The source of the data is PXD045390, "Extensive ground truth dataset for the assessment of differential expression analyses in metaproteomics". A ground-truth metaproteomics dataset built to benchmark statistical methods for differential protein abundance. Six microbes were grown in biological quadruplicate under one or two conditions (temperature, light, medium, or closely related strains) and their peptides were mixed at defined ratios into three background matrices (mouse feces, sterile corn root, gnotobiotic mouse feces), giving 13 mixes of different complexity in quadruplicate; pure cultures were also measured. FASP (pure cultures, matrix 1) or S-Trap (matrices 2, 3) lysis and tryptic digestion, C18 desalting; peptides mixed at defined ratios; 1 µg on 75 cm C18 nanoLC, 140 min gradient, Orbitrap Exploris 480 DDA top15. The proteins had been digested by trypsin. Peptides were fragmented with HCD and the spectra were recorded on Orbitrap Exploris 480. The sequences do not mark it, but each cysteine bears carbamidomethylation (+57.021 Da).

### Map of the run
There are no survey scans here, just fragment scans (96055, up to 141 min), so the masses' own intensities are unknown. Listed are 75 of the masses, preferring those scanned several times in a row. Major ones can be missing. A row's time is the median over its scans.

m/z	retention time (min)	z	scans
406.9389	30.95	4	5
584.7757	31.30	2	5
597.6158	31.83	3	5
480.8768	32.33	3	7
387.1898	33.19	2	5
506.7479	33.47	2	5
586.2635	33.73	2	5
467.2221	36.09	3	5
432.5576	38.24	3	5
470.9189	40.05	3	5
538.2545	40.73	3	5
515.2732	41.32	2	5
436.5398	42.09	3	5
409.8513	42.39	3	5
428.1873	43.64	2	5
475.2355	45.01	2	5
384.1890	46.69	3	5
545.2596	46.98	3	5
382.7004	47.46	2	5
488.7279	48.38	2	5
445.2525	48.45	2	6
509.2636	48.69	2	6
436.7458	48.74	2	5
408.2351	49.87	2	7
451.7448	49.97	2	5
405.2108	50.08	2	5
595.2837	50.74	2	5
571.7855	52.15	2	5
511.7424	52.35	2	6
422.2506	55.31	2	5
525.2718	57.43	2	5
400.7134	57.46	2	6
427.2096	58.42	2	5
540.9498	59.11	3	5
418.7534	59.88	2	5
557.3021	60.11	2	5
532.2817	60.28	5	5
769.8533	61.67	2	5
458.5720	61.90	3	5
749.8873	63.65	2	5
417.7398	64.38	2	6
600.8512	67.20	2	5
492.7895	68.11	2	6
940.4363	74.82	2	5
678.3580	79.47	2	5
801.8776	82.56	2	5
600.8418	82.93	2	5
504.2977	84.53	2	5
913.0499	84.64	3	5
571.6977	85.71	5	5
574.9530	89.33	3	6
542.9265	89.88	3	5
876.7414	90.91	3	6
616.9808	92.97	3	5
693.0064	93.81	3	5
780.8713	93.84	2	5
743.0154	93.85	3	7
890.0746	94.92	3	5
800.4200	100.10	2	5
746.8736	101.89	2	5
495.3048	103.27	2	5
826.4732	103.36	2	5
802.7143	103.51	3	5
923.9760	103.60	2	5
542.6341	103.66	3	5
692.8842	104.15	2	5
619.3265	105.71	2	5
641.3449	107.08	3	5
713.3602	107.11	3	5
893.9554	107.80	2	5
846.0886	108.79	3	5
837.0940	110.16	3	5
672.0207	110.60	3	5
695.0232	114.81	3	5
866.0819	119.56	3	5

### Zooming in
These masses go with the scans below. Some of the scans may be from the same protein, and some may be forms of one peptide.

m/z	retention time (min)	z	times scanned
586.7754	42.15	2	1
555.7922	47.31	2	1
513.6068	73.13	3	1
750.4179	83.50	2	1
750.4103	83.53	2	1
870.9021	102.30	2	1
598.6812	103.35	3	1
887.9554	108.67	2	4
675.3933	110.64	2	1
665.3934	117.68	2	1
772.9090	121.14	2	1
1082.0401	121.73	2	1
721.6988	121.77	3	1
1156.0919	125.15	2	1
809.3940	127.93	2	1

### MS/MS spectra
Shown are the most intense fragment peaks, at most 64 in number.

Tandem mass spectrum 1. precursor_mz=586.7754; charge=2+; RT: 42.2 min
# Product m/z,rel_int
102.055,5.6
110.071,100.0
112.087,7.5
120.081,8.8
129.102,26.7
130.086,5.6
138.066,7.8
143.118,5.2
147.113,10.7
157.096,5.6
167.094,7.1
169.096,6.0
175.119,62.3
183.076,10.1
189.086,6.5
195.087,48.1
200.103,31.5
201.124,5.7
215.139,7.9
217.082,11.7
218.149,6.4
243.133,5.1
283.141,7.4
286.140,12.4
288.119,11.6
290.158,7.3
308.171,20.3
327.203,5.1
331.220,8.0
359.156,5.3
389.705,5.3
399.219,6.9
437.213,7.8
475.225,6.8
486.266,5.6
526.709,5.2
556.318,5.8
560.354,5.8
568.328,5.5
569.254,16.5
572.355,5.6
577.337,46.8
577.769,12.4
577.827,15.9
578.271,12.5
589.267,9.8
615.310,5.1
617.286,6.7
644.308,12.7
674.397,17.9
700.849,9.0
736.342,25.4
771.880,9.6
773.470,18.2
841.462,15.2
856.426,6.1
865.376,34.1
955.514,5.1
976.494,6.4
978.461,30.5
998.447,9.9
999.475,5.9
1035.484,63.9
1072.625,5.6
Peptide: HGIEFNGGADR
Probability: 99%
Protein: Transmembrane protein (RL0112, Q1MN52, Rhizobium johnstonii)
Ion assignments: [(102.055, "imm(E)"), (110.071, "imm(H)"), (112.087, "imm(R-NH3)"), (120.081, "imm(F)"), (167.094, "a2"), (175.119, "y1"), (195.087, "b2"), (215.139, "IE-CO internal"), (243.133, "IE internal"), (290.158, "b3-H2O"), (308.171, "b3"), (437.213, "b4"), (475.225, "y5"), (577.769, "precursor-H2O++"), (578.271, "precursor-H2O++ isotope"), (589.267, "y6"), (736.342, "y7"), (865.376, "y8"), (978.461, "y9"), (1035.484, "y10")]

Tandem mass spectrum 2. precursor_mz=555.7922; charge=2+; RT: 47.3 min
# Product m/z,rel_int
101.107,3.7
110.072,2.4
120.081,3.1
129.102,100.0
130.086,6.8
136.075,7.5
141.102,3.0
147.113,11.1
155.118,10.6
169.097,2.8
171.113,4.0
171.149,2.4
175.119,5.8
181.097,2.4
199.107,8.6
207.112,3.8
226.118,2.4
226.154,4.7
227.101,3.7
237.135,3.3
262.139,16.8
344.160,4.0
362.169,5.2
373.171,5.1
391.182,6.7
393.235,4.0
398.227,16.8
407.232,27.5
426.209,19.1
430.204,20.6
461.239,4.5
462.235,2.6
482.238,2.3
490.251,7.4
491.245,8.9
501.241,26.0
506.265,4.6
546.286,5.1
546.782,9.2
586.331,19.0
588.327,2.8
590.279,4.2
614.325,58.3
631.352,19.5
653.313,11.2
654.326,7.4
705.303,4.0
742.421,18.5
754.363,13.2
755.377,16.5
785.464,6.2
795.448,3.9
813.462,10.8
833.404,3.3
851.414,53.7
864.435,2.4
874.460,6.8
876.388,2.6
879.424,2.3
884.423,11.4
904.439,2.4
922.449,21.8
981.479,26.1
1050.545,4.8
Peptide: KPETGGFFAR at M+1
Probability: 90%
Protein: Protocatechuate 3,4-dioxygenase beta chain (pcaH1, Q1M6V0, Rhizobium johnstonii)
Ion assignments: [(101.107, "a1"), (120.081, "imm(F)"), (175.119, "y1"), (226.154, "b2"), (482.238, "y9-H2O++"), (491.245, "y9++"), (546.286, "precursor-H2O++"), (546.782, "precursor-NH3++"), (654.326, "y6"), (755.377, "y7"), (864.435, "b8"), (884.423, "y8"), (981.479, "y9")]

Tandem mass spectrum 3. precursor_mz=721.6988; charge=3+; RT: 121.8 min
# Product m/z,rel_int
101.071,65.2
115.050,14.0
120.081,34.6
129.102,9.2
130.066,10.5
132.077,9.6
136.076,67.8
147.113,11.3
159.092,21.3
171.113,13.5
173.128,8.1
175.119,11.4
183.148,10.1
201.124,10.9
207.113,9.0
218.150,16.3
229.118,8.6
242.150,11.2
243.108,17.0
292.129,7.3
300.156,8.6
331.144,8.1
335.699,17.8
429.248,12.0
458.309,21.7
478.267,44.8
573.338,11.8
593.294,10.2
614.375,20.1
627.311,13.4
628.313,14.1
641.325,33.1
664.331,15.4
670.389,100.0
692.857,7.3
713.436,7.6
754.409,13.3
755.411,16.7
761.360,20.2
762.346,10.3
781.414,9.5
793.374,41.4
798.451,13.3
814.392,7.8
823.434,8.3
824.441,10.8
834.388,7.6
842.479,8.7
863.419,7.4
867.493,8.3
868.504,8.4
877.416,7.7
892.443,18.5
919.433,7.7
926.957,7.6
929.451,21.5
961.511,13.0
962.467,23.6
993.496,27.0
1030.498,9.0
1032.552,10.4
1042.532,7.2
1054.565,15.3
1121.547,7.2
Peptide: LGAWDAFPALQTVEADPYAK
Probability: 99%
Protein: Transmembrane protein (RL1392, Q1MJH1, Rhizobium johnstonii)
Ion assignments: [(101.071, "imm(Q)"), (120.081, "imm(F)"), (129.102, "y1-H2O"), (136.076, "imm(Y)"), (147.113, "y1"), (159.092, "imm(W)"), (171.113, "b2"), (201.124, "y2-NH3"), (218.150, "y2"), (242.150, "b3"), (300.156, "VEA internal"), (478.267, "y4"), (593.294, "y5"), (664.331, "y6"), (692.857, "y13-H2O++"), (761.360, "b7"), (793.374, "y7"), (892.443, "y8"), (929.451, "b9"), (993.496, "y9"), (1042.532, "b10"), (1121.547, "y10")]
Further peaks fit a co-eluting peptide: QAADAGIPVVAIDAILPDGPQK [z=3] - y4 429.248, b7 627.311, y6 641.325, y7 754.409, b9 823.434, y8 867.493

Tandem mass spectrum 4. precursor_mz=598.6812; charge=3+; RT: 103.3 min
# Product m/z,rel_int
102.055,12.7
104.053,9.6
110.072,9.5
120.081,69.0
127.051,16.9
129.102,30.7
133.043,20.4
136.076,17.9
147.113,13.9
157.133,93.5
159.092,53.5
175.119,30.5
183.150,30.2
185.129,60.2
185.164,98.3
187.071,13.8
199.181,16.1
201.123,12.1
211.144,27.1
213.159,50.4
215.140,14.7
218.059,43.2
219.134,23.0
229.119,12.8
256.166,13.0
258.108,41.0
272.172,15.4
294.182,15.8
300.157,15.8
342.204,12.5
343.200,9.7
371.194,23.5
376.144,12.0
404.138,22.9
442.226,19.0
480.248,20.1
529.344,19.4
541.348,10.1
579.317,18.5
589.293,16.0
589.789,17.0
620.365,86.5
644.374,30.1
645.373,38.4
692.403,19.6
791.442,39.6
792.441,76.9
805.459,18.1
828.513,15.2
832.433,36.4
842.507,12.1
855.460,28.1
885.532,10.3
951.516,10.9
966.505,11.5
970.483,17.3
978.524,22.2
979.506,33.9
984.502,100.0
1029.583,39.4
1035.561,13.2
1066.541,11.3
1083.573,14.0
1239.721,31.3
Peptide: ALADALPLGSGPFLAKPR
Probability: 99%
Protein: DUF2252 domain-containing protein (RL0318, Q1MMJ4, Rhizobium johnstonii)
Ion assignments: [(120.081, "imm(F)"), (157.133, "a2"), (175.119, "y1"), (185.129, "b2"), (256.166, "b3"), (258.108, "ADA internal"), (272.172, "y2"), (300.157, "LAD internal"), (343.200, "a4"), (371.194, "b4"), (442.226, "b5"), (620.365, "y12++"), (805.459, "y16++"), (828.513, "y7"), (885.532, "y8"), (1029.583, "y10"), (1239.721, "y12")]
Further peaks fit a co-eluting peptide: CGWFDAALVR [z=2] - b2 218.059, b3 404.138, y5 529.344, y6 644.374, y7 791.442

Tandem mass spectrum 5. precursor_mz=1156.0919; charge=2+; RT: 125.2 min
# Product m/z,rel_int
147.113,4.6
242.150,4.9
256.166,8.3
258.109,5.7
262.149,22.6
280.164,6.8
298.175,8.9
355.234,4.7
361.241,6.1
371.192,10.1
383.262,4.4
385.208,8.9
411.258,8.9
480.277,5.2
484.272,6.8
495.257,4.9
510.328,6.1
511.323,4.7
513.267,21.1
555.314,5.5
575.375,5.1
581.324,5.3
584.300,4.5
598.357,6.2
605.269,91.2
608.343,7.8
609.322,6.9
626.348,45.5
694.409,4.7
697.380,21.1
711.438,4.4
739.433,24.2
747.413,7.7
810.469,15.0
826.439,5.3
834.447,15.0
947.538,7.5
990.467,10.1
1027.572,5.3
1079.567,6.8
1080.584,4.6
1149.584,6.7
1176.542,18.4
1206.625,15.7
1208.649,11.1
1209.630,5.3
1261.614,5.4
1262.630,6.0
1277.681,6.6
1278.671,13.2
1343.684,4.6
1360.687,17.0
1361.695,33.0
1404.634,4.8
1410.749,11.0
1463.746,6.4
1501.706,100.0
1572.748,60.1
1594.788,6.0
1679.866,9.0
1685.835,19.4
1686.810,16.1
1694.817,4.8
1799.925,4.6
Peptide: AAIEQLIAPLDWGNTIPMDSR
Probability: 99%
Protein: Protocatechuate 3,4-dioxygenase beta chain (pcaH1, Q1M6V0, Rhizobium johnstonii)
Ion assignments: [(242.150, "QL internal"), (256.166, "b3"), (258.109, "EQ internal"), (262.149, "y2"), (355.234, "QLI internal"), (371.192, "IEQ internal"), (385.208, "b4"), (484.272, "IEQL internal"), (495.257, "b5-H2O"), (513.267, "b5"), (598.357, "a6"), (605.269, "y5"), (608.343, "b6-H2O"), (609.322, "b6-NH3"), (626.348, "b6"), (711.438, "a7"), (739.433, "b7"), (810.469, "b8"), (990.467, "y9"), (1176.542, "y10"), (1361.695, "b13-NH3"), (1404.634, "y12"), (1501.706, "y13"), (1572.748, "y14"), (1685.835, "y15")]
Further peaks fit a co-eluting peptide: SIGTTSTQKDEIVPSLIVMNAAGAMLSGDTLTLK [z=3] - y1 147.113, y3 361.241, y5 575.375, y9 947.538, y13 1277.681, b13 1360.687

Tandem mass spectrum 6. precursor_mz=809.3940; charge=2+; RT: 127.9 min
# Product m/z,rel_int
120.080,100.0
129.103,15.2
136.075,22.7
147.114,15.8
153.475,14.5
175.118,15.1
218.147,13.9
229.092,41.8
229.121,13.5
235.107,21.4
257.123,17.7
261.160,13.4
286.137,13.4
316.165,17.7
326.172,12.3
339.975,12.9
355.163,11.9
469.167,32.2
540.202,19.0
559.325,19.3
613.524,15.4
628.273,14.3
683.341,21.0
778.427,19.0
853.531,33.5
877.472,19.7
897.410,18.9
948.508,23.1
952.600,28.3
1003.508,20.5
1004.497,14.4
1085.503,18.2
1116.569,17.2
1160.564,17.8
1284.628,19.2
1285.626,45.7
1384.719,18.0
Peptide: no reliable match

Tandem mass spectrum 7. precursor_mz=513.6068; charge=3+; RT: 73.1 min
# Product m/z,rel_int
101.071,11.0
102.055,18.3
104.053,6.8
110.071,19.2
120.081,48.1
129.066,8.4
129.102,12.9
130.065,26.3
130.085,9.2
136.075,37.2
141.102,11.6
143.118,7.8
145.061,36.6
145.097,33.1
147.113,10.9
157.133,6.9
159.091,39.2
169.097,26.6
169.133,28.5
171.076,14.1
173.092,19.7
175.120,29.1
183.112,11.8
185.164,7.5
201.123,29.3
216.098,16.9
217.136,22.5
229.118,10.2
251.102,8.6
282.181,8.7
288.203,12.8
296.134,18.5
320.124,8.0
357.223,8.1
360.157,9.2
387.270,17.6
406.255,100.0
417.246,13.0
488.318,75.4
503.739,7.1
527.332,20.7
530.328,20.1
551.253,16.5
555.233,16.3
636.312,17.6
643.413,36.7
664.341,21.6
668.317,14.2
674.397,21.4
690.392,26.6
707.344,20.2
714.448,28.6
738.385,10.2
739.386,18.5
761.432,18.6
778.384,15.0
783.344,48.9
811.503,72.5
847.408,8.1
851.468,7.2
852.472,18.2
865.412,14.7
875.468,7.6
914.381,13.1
Peptide: TGHPSALNSWTVLR
Probability: 99%
Protein: Transmembrane protein (RL1392, Q1MJH1, Rhizobium johnstonii)
Ion assignments: [(110.071, "imm(H)"), (159.091, "imm(W)"), (175.120, "y1"), (288.203, "y2"), (296.134, "b3"), (387.270, "y3"), (488.318, "y4"), (551.253, "b6"), (664.341, "b7"), (674.397, "y5"), (761.432, "y6"), (778.384, "b8"), (847.408, "b9-H2O"), (865.412, "b9"), (875.468, "y7")]
Further peaks fit a co-eluting peptide: LMDIGCYR [z=2] - b3 360.157, y4 555.233, y5 668.317, y6 783.344, y7 914.381

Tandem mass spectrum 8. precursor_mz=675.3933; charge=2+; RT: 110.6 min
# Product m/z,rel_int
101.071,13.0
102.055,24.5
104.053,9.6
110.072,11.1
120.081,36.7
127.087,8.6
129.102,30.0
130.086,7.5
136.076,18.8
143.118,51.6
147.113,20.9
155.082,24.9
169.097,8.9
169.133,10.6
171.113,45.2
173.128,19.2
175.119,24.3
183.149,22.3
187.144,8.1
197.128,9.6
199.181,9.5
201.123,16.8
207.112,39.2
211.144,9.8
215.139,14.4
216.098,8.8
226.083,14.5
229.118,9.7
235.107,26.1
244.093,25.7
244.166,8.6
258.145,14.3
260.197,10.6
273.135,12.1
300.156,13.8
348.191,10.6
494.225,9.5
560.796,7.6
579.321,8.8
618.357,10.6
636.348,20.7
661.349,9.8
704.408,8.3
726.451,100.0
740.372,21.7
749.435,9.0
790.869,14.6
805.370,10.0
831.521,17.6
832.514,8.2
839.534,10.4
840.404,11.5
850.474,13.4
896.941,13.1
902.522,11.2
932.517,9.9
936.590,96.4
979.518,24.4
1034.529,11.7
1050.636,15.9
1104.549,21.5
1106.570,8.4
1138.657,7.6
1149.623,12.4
Peptide: GLENPLPVILER
Probability: 99%
Protein: DUF2252 domain-containing protein (RL0318, Q1MMJ4, Rhizobium johnstonii)
Ion assignments: [(102.055, "imm(E)"), (143.118, "a2"), (171.113, "b2"), (175.119, "y1"), (300.156, "b3"), (494.225, "b5-NH3"), (726.451, "y6"), (839.534, "y7"), (936.590, "y8"), (1050.636, "y9")]

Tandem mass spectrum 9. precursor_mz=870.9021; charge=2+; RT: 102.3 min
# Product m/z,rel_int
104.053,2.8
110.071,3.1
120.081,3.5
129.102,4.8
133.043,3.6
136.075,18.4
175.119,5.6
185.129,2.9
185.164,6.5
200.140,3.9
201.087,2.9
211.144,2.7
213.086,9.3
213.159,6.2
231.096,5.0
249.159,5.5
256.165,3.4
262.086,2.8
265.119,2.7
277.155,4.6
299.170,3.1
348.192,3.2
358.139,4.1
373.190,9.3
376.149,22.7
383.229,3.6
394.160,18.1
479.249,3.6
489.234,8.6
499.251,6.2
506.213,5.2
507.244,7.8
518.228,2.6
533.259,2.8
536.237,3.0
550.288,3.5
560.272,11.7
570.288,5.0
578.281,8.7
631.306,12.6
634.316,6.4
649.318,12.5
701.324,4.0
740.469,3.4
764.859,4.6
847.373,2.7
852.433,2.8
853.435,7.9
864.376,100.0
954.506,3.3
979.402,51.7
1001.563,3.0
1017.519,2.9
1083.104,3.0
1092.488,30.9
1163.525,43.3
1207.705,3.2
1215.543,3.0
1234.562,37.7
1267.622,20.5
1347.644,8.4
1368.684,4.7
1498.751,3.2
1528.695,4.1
Peptide: ETYLAAIDPNFGGCGR
Probability: 99%
Protein: Protocatechuate 3,4-dioxygenase beta chain (pcaH1, Q1M6V0, Rhizobium johnstonii)
Ion assignments: [(120.081, "imm(F)"), (133.043, "imm(C(cam))"), (136.075, "imm(Y)"), (175.119, "y1"), (185.129, "LA internal"), (213.086, "b2-H2O"), (231.096, "b2"), (249.159, "YL-CO internal"), (256.165, "LAA internal"), (265.119, "TY internal"), (277.155, "YL internal"), (348.192, "YLA internal"), (376.149, "b3-H2O"), (394.160, "b3"), (479.249, "a4"), (489.234, "b4-H2O"), (506.213, "y5"), (507.244, "b4"), (550.288, "a5"), (560.272, "b5-H2O"), (578.281, "b5"), (631.306, "b6-H2O"), (649.318, "b6"), (864.376, "y8"), (979.402, "y9"), (1092.488, "y10"), (1163.525, "y11"), (1234.562, "y12"), (1347.644, "y13")]

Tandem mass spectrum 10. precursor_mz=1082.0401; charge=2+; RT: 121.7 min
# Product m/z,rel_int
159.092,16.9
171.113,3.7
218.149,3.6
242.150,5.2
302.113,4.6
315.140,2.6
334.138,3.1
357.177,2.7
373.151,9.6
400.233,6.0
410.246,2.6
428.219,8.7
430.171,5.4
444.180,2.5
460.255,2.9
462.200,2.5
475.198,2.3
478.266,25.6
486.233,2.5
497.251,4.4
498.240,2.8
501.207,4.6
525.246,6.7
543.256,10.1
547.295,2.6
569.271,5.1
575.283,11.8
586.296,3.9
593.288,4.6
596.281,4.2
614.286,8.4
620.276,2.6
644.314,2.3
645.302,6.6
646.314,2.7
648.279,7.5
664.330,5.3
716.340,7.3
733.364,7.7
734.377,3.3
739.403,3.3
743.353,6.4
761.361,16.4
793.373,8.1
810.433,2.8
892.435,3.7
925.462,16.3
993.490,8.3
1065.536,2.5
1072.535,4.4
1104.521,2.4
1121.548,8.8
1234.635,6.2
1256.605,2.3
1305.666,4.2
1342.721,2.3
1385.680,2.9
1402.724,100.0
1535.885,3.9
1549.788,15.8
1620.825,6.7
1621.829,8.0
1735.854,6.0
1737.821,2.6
The same neutral mass as scan 3, in a different charge state and at about the same time. The peaks in common include that scan's y2, y4, y5, y6, y7, y8, y9 and y10.
Peptide: LGAWDAFPALQTVEADPYAK
Probability: 99%
Protein: Transmembrane protein (RL1392, Q1MJH1, Rhizobium johnstonii)
Ion assignments: [(159.092, "imm(W)"), (171.113, "b2"), (218.149, "y2"), (242.150, "b3"), (302.113, "WD internal"), (334.138, "DAF internal"), (373.151, "AWD internal"), (430.171, "GAWD internal"), (460.255, "y4-H2O"), (478.266, "y4"), (525.246, "b5-H2O"), (543.256, "b5"), (575.283, "y5-H2O"), (593.288, "y5"), (596.281, "b6-H2O"), (646.314, "y6-H2O"), (664.330, "y6"), (733.364, "a7"), (743.353, "b7-H2O"), (761.361, "b7"), (793.373, "y7"), (892.435, "y8"), (993.490, "y9"), (1104.521, "y10-NH3"), (1121.548, "y10"), (1234.635, "y11"), (1305.666, "y12"), (1402.724, "y13"), (1549.788, "y14"), (1620.825, "y15"), (1621.829, "y15 isotope"), (1735.854, "y16")]

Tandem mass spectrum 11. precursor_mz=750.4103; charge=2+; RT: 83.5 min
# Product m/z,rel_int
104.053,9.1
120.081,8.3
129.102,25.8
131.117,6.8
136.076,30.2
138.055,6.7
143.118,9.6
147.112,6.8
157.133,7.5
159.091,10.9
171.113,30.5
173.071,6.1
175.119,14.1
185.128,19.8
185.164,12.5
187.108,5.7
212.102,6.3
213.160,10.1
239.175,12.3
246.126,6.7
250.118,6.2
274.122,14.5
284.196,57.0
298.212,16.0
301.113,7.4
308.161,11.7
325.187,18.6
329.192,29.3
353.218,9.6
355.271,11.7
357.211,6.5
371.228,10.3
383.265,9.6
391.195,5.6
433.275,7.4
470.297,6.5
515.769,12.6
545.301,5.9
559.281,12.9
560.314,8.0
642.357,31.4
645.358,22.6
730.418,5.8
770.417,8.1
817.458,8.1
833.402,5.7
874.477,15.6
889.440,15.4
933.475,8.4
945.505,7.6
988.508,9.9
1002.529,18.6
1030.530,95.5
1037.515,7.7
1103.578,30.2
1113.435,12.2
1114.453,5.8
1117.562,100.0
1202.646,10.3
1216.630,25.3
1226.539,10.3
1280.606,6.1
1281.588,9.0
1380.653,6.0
Peptide: VALVSPYQPEIQR
Probability: 99%
Protein: Racemase/decarboxylase (pRL100067, Q1M867, Rhizobium johnstonii)
Ion assignments: [(136.076, "imm(Y)"), (143.118, "a2"), (157.133, "AL-CO internal"), (171.113, "b2"), (175.119, "y1"), (185.128, "AL internal"), (185.164, "LV-CO internal"), (187.108, "VS internal"), (213.160, "LV internal"), (284.196, "b3"), (355.271, "a4"), (371.228, "ALVS internal"), (383.265, "b4"), (470.297, "b5"), (515.769, "y8++"), (545.301, "y4"), (559.281, "y9++"), (642.357, "y5"), (730.418, "b7"), (770.417, "y6"), (933.475, "y7"), (1030.530, "y8"), (1117.562, "y9"), (1216.630, "y10")]

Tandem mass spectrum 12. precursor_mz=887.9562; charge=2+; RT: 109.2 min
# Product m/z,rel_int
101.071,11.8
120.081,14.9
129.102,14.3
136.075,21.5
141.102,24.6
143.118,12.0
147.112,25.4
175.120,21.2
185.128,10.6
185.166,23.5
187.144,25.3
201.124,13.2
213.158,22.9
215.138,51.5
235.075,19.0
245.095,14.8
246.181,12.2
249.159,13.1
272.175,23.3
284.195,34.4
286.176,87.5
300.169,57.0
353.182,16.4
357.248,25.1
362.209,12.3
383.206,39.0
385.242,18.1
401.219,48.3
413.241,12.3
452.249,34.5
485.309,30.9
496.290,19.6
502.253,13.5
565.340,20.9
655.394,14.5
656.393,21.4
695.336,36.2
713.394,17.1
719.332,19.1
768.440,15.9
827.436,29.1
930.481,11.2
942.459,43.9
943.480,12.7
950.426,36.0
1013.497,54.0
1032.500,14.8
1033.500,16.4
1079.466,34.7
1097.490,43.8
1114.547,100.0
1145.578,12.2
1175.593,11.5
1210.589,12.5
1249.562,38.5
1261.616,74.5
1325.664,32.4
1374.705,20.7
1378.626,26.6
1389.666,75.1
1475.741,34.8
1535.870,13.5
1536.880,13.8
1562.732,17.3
Peptide: LWTLFTADNGGNPAAVK
Probability: 99%
Protein: Transmembrane protein (RL1392, Q1MJH1, Rhizobium johnstonii)
Ion assignments: [(120.081, "imm(F)"), (129.102, "y1-H2O"), (147.112, "y1"), (246.181, "y2"), (272.175, "a2"), (300.169, "b2"), (362.209, "TLF internal"), (383.206, "b3-H2O"), (401.219, "b3"), (485.309, "y5"), (496.290, "b4-H2O"), (713.394, "y8"), (827.436, "y9"), (930.481, "b8-H2O"), (942.459, "y10"), (1013.497, "y11"), (1114.547, "y12"), (1261.616, "y13"), (1374.705, "y14"), (1475.741, "y15")]
Further peaks fit a co-eluting peptide: IVALEGLEGTDEMLER [z=2] - y1 175.120, b2 213.158, b3 284.195, y8 950.426, y9 1079.466, y14 1562.732

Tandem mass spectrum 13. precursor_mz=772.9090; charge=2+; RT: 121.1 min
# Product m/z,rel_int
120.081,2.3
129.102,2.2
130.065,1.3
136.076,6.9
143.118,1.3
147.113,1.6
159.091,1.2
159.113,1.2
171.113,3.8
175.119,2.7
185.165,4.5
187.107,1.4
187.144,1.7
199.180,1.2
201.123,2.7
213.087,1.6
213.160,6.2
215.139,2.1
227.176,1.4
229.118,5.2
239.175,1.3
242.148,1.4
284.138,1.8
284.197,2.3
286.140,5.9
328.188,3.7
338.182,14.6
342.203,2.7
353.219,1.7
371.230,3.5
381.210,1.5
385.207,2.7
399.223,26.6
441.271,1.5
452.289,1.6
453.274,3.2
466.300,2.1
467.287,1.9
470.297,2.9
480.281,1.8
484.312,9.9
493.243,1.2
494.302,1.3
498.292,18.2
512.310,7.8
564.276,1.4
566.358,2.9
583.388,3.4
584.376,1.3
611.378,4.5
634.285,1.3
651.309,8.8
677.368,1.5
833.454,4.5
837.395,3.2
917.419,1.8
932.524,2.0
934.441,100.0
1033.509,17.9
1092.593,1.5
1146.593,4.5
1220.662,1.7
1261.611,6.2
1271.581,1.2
Peptide: LGIDIVPWPTDYR
Probability: 99%
Protein: Transmembrane protein (RL0112, Q1MN52, Rhizobium johnstonii)
Ion assignments: [(136.076, "imm(Y)"), (143.118, "a2"), (159.091, "imm(W)"), (171.113, "b2"), (175.119, "y1"), (185.165, "IV-CO internal"), (201.123, "ID-CO internal"), (213.160, "IV internal"), (229.118, "ID internal"), (284.138, "PW internal"), (284.197, "b3"), (286.140, "GID internal"), (328.188, "DIV internal"), (338.182, "y2"), (342.203, "IDI internal"), (371.230, "a4"), (381.210, "b4-H2O"), (399.223, "b4"), (441.271, "IDIV internal"), (484.312, "a5"), (494.302, "b5-H2O"), (512.310, "b5"), (611.378, "b6"), (634.285, "y5-NH3"), (651.309, "y5"), (837.395, "y6"), (917.419, "y7-NH3"), (934.441, "y7"), (1033.509, "y8"), (1146.593, "y9"), (1261.611, "y10")]

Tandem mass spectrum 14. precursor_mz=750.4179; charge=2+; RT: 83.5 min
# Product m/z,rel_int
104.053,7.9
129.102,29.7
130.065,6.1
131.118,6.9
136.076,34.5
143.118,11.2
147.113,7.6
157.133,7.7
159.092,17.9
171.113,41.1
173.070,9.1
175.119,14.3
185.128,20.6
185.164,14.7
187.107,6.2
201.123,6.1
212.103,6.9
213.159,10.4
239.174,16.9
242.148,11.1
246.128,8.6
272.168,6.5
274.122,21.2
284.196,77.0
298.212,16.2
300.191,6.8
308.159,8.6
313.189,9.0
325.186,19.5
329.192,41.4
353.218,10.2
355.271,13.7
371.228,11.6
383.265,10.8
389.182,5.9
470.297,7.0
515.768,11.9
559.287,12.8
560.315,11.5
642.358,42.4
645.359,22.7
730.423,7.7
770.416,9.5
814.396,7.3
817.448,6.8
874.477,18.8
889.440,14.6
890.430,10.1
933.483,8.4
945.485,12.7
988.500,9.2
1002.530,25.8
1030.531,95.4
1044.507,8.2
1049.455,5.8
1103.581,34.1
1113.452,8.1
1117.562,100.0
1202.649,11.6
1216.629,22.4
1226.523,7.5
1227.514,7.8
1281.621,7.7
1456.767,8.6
The same precursor as scan 11 and at about the same time. The peaks in common include that scan's y5, y6, y7, y8, y8++, y9, y9++ and y10.
Peptide: VALVSPYQPEIQR
Probability: 99%
Protein: Racemase/decarboxylase (pRL100067, Q1M867, Rhizobium johnstonii)
Ion assignments: [(136.076, "imm(Y)"), (143.118, "a2"), (157.133, "AL-CO internal"), (171.113, "b2"), (175.119, "y1"), (185.128, "AL internal"), (185.164, "LV-CO internal"), (187.107, "VS internal"), (213.159, "LV internal"), (242.148, "IQ internal"), (284.196, "b3"), (300.191, "LVS internal"), (355.271, "a4"), (371.228, "ALVS internal"), (383.265, "b4"), (389.182, "PYQ internal"), (470.297, "b5"), (515.768, "y8++"), (559.287, "y9++"), (642.358, "y5"), (770.416, "y6"), (933.483, "y7"), (1030.531, "y8"), (1117.562, "y9"), (1216.629, "y10")]

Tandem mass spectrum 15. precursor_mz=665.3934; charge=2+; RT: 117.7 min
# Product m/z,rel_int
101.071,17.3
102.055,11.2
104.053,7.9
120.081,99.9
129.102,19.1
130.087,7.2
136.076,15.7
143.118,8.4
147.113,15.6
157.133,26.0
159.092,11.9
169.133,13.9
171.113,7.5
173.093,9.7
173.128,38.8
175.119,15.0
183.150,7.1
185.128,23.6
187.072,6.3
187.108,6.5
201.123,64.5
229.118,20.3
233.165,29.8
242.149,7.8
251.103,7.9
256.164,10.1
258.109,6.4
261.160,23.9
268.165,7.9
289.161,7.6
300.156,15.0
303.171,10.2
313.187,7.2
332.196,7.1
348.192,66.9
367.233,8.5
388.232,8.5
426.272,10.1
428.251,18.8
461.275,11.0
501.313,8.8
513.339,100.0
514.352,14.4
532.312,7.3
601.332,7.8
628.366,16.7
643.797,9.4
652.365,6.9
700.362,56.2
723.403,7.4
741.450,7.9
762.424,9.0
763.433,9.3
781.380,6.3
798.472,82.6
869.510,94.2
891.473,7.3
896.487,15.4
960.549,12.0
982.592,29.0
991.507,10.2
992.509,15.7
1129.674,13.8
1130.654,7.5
Peptide: SLFLAGIDPGLVK
Probability: 99%
Protein: Racemase/decarboxylase (pRL100067, Q1M867, Rhizobium johnstonii)
Ion assignments: [(120.081, "imm(F)"), (129.102, "y1-H2O"), (130.087, "y1-NH3"), (143.118, "GI-CO internal"), (147.113, "y1"), (157.133, "LA-CO internal"), (171.113, "GI internal"), (173.128, "a2"), (185.128, "LA internal"), (201.123, "b2"), (233.165, "LF-CO internal"), (242.149, "LAG internal"), (261.160, "LF internal"), (268.165, "PGL internal"), (332.196, "FLA internal"), (348.192, "b3"), (367.233, "PGLV internal"), (461.275, "b4"), (513.339, "y5"), (532.312, "b5"), (628.366, "y6"), (741.450, "y7"), (798.472, "y8"), (869.510, "y9"), (896.487, "b9-H2O"), (982.592, "y10")]
Further peaks fit a co-eluting peptide: VELAETVQETENFLVNR [z=3] - y1 175.119, b2 229.118, y2 289.161, y3 388.232, y4 501.313, y6 762.424, y7 891.473, y8 992.509

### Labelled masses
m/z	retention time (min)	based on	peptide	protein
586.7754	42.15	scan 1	HGIEFNGGADR	Transmembrane protein (Q1MN52)
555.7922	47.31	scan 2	KPETGGFFAR at M+1	pcaH1
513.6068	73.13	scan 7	TGHPSALNSWTVLR	Transmembrane protein (Q1MJH1)
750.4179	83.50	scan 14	VALVSPYQPEIQR	Racemase/decarboxylase (Q1M867)
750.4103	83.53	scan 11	VALVSPYQPEIQR	Racemase/decarboxylase (Q1M867)
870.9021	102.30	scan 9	ETYLAAIDPNFGGCGR	pcaH1
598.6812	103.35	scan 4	ALADALPLGSGPFLAKPR	DUF2252 domain-containing protein (Q1MMJ4)
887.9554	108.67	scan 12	LWTLFTADNGGNPAAVK	Transmembrane protein (Q1MJH1)
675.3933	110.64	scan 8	GLENPLPVILER	DUF2252 domain-containing protein (Q1MMJ4)
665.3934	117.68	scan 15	SLFLAGIDPGLVK	Racemase/decarboxylase (Q1M867)
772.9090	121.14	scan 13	LGIDIVPWPTDYR	Transmembrane protein (Q1MN52)
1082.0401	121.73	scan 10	LGAWDAFPALQTVEADPYAK	Transmembrane protein (Q1MJH1)
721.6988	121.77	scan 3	LGAWDAFPALQTVEADPYAK	Transmembrane protein (Q1MJH1)
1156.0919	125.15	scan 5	AAIEQLIAPLDWGNTIPMDSR	pcaH1
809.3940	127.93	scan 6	unknown	-

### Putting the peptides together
- Scans 1 and 13: 2 peptides of Transmembrane protein (RL0112, Q1MN52, Rhizobium johnstonii). These scans cover residues 97-107 and 204-216 of its 262 residues.
- Scans 2, 5 and 9: 3 peptides of Protocatechuate 3,4-dioxygenase beta chain (pcaH1, Q1M6V0, Rhizobium johnstonii). These scans cover residues 8-17, 120-135 and 206-226 of its 249 residues.
- Scans 3, 7, 10 and 12: 3 peptides of Transmembrane protein (RL1392, Q1MJH1, Rhizobium johnstonii). These scans cover residues 38-57 and 104-134 of its 195 residues.
- Scans 4 and 8: 2 peptides of DUF2252 domain-containing protein (RL0318, Q1MMJ4, Rhizobium johnstonii). These scans cover residues 139-150 and 190-207 of its 358 residues.
- Scans 11, 14 and 15: 2 peptides of Racemase/decarboxylase (pRL100067, Q1M867, Rhizobium johnstonii). These scans cover residues 137-149 and 234-246 of its 264 residues.